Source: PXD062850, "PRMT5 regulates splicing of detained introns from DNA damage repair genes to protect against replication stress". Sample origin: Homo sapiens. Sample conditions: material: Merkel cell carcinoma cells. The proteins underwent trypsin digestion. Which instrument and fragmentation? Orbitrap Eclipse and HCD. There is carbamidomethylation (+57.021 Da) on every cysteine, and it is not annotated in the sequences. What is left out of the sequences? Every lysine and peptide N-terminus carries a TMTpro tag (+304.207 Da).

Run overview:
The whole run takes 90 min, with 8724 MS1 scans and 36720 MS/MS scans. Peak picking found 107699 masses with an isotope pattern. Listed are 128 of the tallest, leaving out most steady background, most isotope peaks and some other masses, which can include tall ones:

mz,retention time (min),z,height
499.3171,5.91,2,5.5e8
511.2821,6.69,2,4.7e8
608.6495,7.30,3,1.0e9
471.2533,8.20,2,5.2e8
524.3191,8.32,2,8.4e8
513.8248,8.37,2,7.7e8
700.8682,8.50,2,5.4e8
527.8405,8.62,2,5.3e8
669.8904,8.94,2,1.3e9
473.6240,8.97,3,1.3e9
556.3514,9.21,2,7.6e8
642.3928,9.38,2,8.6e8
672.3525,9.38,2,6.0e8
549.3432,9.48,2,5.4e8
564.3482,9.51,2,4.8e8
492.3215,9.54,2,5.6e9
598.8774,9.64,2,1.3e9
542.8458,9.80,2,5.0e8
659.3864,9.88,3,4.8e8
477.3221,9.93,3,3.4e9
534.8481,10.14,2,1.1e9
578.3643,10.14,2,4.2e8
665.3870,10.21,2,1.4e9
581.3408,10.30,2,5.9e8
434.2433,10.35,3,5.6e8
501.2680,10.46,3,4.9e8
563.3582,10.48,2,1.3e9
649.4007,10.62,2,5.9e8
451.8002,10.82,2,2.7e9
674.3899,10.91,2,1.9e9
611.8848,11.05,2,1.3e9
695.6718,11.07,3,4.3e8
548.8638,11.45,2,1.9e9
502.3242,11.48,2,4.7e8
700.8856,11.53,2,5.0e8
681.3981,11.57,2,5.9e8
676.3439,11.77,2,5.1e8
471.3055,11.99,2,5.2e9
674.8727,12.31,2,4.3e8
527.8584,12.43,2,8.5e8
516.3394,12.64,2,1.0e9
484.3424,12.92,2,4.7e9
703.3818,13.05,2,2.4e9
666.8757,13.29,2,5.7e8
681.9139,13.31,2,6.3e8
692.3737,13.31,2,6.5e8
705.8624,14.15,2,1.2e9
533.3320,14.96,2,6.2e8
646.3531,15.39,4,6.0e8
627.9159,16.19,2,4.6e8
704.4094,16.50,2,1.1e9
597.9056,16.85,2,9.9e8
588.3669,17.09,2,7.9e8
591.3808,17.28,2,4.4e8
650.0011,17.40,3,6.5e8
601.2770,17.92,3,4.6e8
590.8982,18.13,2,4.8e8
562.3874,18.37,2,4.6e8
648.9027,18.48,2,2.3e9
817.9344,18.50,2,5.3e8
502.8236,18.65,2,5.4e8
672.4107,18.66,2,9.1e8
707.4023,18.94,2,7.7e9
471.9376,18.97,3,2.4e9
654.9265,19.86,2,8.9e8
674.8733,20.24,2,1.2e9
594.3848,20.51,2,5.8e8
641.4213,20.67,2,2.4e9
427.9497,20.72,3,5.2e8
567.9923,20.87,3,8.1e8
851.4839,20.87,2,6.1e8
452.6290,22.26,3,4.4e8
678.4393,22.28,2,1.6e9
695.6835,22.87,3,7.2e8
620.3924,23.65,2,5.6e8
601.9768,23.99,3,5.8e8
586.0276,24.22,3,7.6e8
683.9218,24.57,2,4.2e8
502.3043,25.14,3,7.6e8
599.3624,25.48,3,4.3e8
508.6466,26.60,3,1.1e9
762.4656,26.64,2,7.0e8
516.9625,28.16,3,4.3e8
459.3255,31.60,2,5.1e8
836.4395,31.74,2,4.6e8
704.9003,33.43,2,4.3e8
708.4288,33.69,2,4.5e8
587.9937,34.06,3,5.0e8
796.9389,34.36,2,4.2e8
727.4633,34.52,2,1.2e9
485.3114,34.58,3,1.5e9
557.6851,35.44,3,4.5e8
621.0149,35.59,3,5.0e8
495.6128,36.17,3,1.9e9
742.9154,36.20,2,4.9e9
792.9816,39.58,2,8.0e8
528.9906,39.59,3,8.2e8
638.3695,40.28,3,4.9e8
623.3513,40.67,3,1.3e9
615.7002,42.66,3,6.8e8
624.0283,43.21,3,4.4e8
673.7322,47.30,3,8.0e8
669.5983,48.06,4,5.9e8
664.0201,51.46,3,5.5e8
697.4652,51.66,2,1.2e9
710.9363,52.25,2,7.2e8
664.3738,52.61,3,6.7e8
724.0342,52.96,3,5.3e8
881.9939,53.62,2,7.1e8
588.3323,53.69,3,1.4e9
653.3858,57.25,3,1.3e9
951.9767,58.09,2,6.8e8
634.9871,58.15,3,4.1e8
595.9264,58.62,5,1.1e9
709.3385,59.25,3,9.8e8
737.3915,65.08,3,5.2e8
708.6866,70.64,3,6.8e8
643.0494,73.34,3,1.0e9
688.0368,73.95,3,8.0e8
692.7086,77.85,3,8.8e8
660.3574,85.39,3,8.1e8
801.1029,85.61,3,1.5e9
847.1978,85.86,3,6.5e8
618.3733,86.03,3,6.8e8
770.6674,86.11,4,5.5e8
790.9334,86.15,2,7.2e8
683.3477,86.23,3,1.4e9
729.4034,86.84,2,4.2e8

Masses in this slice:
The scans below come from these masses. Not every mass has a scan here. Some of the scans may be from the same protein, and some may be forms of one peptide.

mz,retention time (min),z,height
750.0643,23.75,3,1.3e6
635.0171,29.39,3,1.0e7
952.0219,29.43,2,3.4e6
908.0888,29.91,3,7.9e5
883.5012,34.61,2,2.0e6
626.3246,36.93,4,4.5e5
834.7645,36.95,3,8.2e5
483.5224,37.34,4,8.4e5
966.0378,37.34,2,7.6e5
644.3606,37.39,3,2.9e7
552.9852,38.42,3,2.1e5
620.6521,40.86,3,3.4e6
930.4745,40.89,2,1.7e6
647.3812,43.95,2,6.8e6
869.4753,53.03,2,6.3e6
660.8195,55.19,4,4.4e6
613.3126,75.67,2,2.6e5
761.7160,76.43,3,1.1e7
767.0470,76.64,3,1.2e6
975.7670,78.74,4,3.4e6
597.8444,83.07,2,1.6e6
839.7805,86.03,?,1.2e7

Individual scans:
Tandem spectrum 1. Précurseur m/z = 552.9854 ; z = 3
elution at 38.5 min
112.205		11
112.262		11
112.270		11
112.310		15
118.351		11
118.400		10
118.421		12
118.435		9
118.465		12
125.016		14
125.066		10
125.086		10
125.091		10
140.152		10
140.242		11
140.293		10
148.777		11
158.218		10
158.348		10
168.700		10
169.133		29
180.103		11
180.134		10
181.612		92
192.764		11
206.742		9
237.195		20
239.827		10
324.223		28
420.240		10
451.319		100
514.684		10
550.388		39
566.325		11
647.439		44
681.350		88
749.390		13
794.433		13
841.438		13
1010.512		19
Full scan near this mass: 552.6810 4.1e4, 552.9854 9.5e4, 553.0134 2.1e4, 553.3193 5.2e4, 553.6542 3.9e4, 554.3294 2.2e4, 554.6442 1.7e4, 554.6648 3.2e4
Best hit: GGFDLTDPVK
Match confidence: 0.99
Fragment ions:
y3 2+	324.223
y1	451.319
y2	550.388
b3	566.325
y3	647.439
b4	681.350
b5	794.433
b7	1010.512

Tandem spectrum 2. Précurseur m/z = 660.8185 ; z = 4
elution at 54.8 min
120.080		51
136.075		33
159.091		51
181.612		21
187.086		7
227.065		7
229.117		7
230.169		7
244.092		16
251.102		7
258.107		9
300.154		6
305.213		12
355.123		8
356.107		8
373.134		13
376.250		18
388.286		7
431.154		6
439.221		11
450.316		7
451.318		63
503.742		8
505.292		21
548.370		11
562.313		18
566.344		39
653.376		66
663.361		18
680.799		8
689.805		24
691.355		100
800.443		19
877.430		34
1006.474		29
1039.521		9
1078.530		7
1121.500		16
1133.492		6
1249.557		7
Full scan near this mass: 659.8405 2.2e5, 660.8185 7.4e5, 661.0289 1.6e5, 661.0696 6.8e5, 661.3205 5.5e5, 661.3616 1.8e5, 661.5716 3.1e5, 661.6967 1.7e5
Best hit: AEGEWEDQEALDYFSDK
Match confidence: 0.99
Fragment ions:
imm(F)	120.080
imm(Y)	136.075
imm(W)	159.091
LD internal	229.117
DQ internal	244.092
QE internal	258.107
ALD internal	300.154
cleaved tag	305.213
EDQ-H2O internal	355.123
EDQ internal	373.134
b1	376.250
WED internal	431.154
y1	451.318
b2	505.292
b3	562.313
y2	566.344
y3	653.376
a4	663.361
b4	691.355
y4	800.443
b5	877.430
b6	1006.474
y6	1078.530
b7	1121.500
b8	1249.557

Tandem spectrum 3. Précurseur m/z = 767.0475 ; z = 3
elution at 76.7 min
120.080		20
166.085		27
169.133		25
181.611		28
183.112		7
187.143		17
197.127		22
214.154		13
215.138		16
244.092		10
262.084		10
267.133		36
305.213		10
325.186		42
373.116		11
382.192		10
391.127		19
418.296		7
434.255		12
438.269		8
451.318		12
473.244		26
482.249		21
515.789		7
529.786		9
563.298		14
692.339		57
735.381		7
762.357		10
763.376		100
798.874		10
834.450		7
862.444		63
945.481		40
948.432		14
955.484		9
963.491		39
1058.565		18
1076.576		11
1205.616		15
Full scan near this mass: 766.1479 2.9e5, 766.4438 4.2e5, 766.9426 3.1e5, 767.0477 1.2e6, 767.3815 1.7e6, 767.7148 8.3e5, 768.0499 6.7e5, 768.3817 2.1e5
Best hit: EEEAVTIEM[Oxidation]NEPVQLTF
Match confidence: 0.99
Fragment ions:
imm(F)	120.080
y1	166.085
PV-CO internal	169.133
TI-CO internal	187.143
PV internal	197.127
TI internal	215.138
NE internal	244.092
M[Oxidation]N internal	262.084
y2	267.133
cleaved tag	305.213
PVQ internal	325.186
EM[Oxidation]N-H2O internal	373.116
EM[Oxidation]N internal	391.127
b1	434.255
PVQL internal	438.269
b2	563.298
b3	692.339
a4	735.381
b4	763.376
a5	834.450
b5	862.444
b6-H2O	945.481
b6	963.491
b7-H2O	1058.565
b7	1076.576
b8	1205.616

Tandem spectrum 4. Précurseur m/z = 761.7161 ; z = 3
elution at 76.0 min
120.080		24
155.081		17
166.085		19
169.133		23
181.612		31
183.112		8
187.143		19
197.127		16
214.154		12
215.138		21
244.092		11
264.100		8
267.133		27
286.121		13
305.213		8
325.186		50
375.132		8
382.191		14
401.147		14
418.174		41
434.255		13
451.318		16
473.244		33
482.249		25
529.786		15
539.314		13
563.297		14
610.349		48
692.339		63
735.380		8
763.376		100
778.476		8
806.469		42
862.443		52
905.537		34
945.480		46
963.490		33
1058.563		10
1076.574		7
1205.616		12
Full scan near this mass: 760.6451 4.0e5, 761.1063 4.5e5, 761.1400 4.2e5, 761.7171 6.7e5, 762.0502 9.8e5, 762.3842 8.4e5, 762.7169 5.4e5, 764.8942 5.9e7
Against scan 3, this peptide measures about 15.99 Da lighter. Shared peaks include scan 3's b3, b4, b5, b6, b7, b8, y1 and y2.
Best hit: EEEAVTIEMNEPVQLTF
Match confidence: 0.99
Fragment ions:
imm(F)	120.080
y1	166.085
PV-CO internal	169.133
TI-CO internal	187.143
PV internal	197.127
TI internal	215.138
NE internal	244.092
y2	267.133
cleaved tag	305.213
PVQ internal	325.186
EMN internal	375.132
b1	434.255
PVQLT internal	539.314
b2	563.297
b3	692.339
a4	735.380
b4	763.376
b5	862.443
b6-H2O	945.480
b6	963.490
b7-H2O	1058.563
b7	1076.574
b8	1205.616

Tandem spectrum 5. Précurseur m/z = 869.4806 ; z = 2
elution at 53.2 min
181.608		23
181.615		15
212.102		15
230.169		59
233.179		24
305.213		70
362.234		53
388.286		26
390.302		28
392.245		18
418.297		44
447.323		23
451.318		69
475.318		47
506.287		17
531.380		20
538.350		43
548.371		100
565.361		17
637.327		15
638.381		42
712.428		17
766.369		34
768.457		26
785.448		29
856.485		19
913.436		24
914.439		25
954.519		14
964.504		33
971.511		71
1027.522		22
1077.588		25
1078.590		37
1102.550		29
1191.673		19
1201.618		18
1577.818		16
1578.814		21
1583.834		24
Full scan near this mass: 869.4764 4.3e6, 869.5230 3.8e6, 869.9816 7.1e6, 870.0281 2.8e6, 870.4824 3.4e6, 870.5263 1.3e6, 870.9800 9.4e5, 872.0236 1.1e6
Best hit: SNMEFLFNK
Match confidence: 0.90
Fragment ions:
cleaved tag	305.213
b1	392.245
y1	451.318
b2	506.287
y2	565.361
b3	637.327
y3	712.428
b4	766.369
b5	913.436
b5 isotope	914.439

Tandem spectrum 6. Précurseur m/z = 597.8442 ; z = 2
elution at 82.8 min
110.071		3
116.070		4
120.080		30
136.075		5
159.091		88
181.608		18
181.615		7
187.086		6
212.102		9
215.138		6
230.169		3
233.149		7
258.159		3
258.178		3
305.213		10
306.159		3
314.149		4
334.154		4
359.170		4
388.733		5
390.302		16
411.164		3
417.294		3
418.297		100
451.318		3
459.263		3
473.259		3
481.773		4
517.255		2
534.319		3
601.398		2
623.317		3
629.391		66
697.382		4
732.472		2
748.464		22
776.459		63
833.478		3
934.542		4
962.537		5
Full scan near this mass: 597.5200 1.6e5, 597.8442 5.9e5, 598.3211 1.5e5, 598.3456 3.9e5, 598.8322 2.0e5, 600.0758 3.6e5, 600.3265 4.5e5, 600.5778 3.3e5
Best hit: unknown

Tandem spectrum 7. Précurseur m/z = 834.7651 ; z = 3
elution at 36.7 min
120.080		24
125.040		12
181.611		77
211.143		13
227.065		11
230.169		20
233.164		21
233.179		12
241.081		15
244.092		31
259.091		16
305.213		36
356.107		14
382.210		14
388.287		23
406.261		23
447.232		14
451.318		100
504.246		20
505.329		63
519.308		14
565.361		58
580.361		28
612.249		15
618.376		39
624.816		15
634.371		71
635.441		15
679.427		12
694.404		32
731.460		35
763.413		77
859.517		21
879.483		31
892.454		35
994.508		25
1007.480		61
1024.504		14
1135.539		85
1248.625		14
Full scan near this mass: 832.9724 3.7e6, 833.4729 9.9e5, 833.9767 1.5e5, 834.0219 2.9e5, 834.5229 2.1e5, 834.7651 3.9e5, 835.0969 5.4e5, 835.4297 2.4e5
Best hit: TVEEEDQIFLDGQENK
Match confidence: 0.99
Fragment ions:
imm(F)	120.080
EE-H2O internal	241.081
DQ internal	244.092
EE internal	259.091
cleaved tag	305.213
b1	406.261
y1	451.318
DQIF internal	504.246
b2	505.329
y2	565.361
b3	634.371
y3	694.404
b4	763.413
y5	879.483
b5	892.454
y6	994.508
b6	1007.480
b7	1135.539
b8	1248.625

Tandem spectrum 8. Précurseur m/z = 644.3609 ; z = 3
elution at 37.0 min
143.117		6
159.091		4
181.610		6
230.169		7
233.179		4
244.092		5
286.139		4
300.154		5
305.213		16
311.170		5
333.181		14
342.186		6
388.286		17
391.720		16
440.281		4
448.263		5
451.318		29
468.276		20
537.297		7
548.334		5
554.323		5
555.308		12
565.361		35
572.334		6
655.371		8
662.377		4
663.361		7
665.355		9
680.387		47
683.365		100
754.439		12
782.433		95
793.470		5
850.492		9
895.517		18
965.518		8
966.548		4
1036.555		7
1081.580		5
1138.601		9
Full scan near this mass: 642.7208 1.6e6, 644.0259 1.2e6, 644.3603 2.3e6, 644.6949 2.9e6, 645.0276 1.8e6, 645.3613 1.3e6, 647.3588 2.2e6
Best hit: YSQVLAN[Deamidated]GLDNK
Match confidence: 0.99
Fragment ions:
AN[Deamidated]G internal	244.092
N[Deamidated]GL internal	286.139
LAN[Deamidated] internal	300.154
cleaved tag	305.213
a1	440.281
y1	451.318
b1	468.276
b2-H2O	537.297
y2-NH3	548.334
b2	555.308
y2	565.361
a3	655.371
y3-H2O	662.377
y3-NH3	663.361
b3-H2O	665.355
y3	680.387
b3	683.365
a4	754.439
b4	782.433
y4	793.470
y5	850.492
b5	895.517
y6	965.518
b6	966.548
y7	1036.555
b7	1081.580
b8	1138.601

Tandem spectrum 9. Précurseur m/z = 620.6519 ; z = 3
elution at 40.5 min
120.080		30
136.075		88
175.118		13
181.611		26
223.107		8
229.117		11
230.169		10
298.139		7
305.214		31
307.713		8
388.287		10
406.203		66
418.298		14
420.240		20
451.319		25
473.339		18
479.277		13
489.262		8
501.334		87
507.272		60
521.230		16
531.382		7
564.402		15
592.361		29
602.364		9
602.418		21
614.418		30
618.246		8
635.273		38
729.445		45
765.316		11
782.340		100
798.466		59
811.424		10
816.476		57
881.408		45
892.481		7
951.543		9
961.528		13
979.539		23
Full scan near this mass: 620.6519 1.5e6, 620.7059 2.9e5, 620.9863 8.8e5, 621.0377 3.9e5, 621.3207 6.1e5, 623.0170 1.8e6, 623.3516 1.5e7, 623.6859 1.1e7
Best hit: PVLDSYVFNDGSSR
Match confidence: 0.99
Fragment ions:
imm(F)	120.080
imm(Y)	136.075
y1	175.118
LD internal	229.117
cleaved tag	305.214
y4	406.203
a2	473.339
b2	501.334
y5	521.230
b3	614.418
y6-NH3	618.246
y6	635.273
b4	729.445
y7-NH3	765.316
y7	782.340
b5-H2O	798.466
b5	816.476
y8	881.408
a6	951.543
b6-H2O	961.528
b6	979.539

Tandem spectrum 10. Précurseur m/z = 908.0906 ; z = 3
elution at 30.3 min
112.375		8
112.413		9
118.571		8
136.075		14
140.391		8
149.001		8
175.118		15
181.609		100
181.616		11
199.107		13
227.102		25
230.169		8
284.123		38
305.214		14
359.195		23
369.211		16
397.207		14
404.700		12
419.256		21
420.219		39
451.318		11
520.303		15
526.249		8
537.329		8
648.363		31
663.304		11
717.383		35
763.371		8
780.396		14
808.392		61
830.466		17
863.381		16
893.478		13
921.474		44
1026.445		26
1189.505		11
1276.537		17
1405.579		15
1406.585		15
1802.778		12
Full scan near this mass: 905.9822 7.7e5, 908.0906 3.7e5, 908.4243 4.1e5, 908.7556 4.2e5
Best hit: NTQCIPEGLESYYAEQDSSAR
Match confidence: 0.99
Fragment ions:
imm(Y)	136.075
y1	175.118
PE-CO internal	199.107
PE internal	227.102
PEG internal	284.123
cleaved tag	305.214
IPEG internal	397.207
b1	419.256
y4	420.219
b2	520.303
PEGLE internal	526.249
b3	648.363
y6	663.304
a4	780.396
b4	808.392
y8	863.381
a5	893.478
b5	921.474
y9	1026.445
y10	1189.505
y11	1276.537
y12	1405.579
y12 isotope	1406.585

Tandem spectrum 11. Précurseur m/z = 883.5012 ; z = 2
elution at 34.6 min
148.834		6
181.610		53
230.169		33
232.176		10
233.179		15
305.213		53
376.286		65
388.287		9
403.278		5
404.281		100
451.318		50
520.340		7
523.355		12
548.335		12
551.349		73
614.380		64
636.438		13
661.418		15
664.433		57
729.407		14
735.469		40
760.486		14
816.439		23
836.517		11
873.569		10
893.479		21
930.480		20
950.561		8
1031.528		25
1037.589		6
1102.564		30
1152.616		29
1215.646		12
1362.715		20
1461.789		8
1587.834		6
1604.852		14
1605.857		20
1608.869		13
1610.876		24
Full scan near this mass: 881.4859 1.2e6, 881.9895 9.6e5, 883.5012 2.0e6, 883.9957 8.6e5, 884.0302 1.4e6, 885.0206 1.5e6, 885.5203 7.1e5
Best hit: VFLATNSDYK
Match confidence: 0.99
Fragment ions:
cleaved tag	305.213
a1	376.286
b1	404.281
y1	451.318
a2	523.355
b2	551.349
y2	614.380
a3	636.438
b3	664.433
y3	729.407
b4	735.469
y4	816.439
b5	836.517
y5	930.480
b6	950.561
y6	1031.528
b7	1037.589
y7	1102.564
b8	1152.616
y8	1215.646
y9	1362.715

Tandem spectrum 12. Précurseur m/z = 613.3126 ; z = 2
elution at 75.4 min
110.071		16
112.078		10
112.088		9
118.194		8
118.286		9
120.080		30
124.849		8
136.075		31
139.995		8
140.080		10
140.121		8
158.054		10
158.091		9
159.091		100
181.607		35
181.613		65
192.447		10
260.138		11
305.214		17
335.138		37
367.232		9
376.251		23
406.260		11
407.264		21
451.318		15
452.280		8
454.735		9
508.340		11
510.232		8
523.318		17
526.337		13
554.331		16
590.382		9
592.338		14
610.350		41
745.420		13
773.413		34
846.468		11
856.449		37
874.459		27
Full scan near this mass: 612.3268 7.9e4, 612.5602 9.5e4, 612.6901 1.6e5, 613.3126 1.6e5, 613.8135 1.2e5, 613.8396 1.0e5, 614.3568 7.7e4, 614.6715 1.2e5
Best hit: AFSYTWF
Match confidence: 0.95
Fragment ions:
imm(F)	120.080
imm(Y)	136.075
imm(W)	159.091
cleaved tag	305.214
b1	376.251
b2	523.318
b3-H2O	592.338
b3	610.350
a4	745.420
b4	773.413
a5	846.468
b5-H2O	856.449
b5	874.459

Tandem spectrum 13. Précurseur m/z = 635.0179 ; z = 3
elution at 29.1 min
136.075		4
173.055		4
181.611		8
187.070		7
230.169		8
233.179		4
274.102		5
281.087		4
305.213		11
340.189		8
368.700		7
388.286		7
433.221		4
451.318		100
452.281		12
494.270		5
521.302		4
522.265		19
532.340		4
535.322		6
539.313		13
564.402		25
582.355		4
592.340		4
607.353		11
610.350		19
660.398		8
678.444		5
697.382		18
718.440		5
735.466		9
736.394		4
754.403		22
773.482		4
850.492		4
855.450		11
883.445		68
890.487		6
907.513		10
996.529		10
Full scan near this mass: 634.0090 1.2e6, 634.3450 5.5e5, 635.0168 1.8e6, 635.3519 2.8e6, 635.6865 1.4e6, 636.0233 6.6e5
Best hit: FSASGELGN[Deamidated]GNIK
Match confidence: 0.98
Fragment ions:
GN[Deamidated] internal	173.055
GE internal	187.070
SGE internal	274.102
cleaved tag	305.213
y1	451.318
b1	452.281
b2-H2O	521.302
b2	539.313
y2	564.402
a3	582.355
b3-H2O	592.340
b3	610.350
y3	678.444
b4	697.382
y4-NH3	718.440
y4	735.466
b5-H2O	736.394
b5	754.403
y5	850.492
a6	855.450
b6	883.445
y6-NH3	890.487
y6	907.513
b7	996.529

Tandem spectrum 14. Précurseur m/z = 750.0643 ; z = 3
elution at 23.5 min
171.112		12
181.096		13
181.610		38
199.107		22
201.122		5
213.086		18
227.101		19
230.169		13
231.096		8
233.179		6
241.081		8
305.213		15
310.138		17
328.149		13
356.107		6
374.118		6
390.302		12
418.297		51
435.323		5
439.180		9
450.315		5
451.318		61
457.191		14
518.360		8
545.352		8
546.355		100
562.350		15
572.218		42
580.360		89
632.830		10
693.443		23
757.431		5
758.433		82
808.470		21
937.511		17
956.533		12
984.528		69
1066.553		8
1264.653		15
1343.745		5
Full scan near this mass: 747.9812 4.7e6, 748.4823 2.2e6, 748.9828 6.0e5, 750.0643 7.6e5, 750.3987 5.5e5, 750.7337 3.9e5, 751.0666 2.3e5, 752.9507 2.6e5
Best hit: LQPDPEPTEEDIEK
Match confidence: 0.99
Fragment ions:
PT-CO internal	171.112
PT-H2O internal	181.096
PT internal	199.107
PD internal	213.086
PE internal	227.101
TE internal	231.096
cleaved tag	305.213
PDP internal	310.138
EPT internal	328.149
EED-H2O internal	356.107
EED internal	374.118
a1	390.302
b1	418.297
PDPE internal	439.180
y1	451.318
EPTE internal	457.191
a2	518.360
b2	546.355
y2-H2O	562.350
PTEED internal	572.218
y2	580.360
y8 2+	632.830
y3	693.443
b4	758.433
y4	808.470
y5	937.511
a6	956.533
b6	984.528
y6	1066.553
y8	1264.653

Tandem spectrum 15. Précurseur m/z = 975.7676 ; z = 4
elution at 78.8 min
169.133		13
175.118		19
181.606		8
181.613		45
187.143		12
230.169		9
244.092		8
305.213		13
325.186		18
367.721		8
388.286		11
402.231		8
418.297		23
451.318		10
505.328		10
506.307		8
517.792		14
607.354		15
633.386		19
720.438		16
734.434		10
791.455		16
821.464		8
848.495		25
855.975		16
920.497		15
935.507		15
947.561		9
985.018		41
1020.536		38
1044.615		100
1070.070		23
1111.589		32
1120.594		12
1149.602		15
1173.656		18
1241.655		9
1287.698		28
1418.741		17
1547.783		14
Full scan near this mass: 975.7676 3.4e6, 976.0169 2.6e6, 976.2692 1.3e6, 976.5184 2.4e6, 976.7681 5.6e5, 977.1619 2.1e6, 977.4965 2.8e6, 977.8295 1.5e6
Best hit: LSQTSNVDKEEEAVTIEMNEPVQLTFALR
Match confidence: 0.99
Fragment ions:
y1	175.118
NE internal	244.092
cleaved tag	305.213
PVQ internal	325.186
b1	418.297
b2	505.328
y4	506.307
y5	607.354
b3	633.386
y6	720.438
b4	734.434
b9 2+	791.455
b5	821.464
y7	848.495
b10 2+	855.975
b11 2+	920.497
b6	935.507
y8	947.561
b12 2+	985.018
b13 2+	1020.536
y9	1044.615
b14 2+	1070.070
b15-H2O 2+	1111.589
b15 2+	1120.594
b8	1149.602
y10	1173.656
b17 2+	1241.655
y11	1287.698
y12	1418.741
y13	1547.783

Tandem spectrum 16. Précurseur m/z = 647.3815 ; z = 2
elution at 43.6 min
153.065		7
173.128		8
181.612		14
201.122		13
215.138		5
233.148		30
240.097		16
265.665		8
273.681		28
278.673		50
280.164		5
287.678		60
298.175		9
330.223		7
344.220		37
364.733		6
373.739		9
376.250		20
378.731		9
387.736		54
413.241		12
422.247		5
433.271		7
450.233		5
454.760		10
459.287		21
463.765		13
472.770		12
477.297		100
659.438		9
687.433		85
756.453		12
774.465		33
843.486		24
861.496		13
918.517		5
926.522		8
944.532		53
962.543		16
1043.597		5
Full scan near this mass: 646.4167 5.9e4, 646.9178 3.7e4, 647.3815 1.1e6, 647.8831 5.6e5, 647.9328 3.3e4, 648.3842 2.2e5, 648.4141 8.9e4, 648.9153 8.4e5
Best hit: ATPLSSTVTL
Match confidence: 0.99
Fragment ions:
LS-CO internal	173.128
LS internal	201.122
y2-H2O	215.138
y2	233.148
PLS-H2O internal	280.164
PLS internal	298.175
b1	376.250
b2-H2O	459.287
b2	477.297
a4	659.438
b4	687.433
b5-H2O	756.453
b5	774.465
b6-H2O	843.486
b6	861.496
y9	918.517
b7-H2O	944.532
b7	962.543
b8-H2O	1043.597

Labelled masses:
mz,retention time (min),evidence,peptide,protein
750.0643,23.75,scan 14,LQPDPEPTEEDIEK,KDM5C (or a close relative)
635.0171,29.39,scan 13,FSASGELGN[Deamidated]GNIK,PCNA
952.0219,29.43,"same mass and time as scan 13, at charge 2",FSASGELGN[Deamidated]GNIK,PCNA
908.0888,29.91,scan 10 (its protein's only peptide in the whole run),NTQCIPEGLESYYAEQDSSAR,NSG1 (rests on one peptide)
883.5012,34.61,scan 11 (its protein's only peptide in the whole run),VFLATNSDYK,NT5C2 (rests on one peptide)
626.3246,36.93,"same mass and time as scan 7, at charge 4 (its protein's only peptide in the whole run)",TVEEEDQIFLDGQENK,POM121 (or a close relative) (rests on one peptide)
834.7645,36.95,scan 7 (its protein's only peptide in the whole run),TVEEEDQIFLDGQENK,POM121 (or a close relative) (rests on one peptide)
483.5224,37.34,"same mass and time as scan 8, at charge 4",YSQVLAN[Deamidated]GLDNK,RPS18
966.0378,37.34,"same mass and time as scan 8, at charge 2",YSQVLAN[Deamidated]GLDNK,RPS18
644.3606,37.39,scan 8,YSQVLAN[Deamidated]GLDNK,RPS18
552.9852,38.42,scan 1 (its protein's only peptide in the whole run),GGFDLTDPVK,CEP192 (rests on one peptide)
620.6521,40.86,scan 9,PVLDSYVFNDGSSR,TSG101
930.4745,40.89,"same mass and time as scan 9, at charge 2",PVLDSYVFNDGSSR,TSG101
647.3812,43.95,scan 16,ATPLSSTVTL,PCNA
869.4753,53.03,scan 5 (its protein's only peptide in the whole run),SNMEFLFNK,MAGT1 (rests on one peptide)
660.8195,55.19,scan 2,AEGEWEDQEALDYFSDK,BCLAF1
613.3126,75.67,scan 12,AFSYTWF,NFIX
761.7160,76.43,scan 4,EEEAVTIEMNEPVQLTF,PCNA
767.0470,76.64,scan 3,EEEAVTIEM[Oxidation]NEPVQLTF,PCNA
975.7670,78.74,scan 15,LSQTSNVDKEEEAVTIEMNEPVQLTFALR,PCNA
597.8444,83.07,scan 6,not assigned,-
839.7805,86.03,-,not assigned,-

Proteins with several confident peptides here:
- Scans 3, 4, 13, 15 and 16: 4 peptides of Proliferating cell nuclear antigen (PCNA, P12004). These scans cover residues 169-210 and 218-227 of its 261 residues.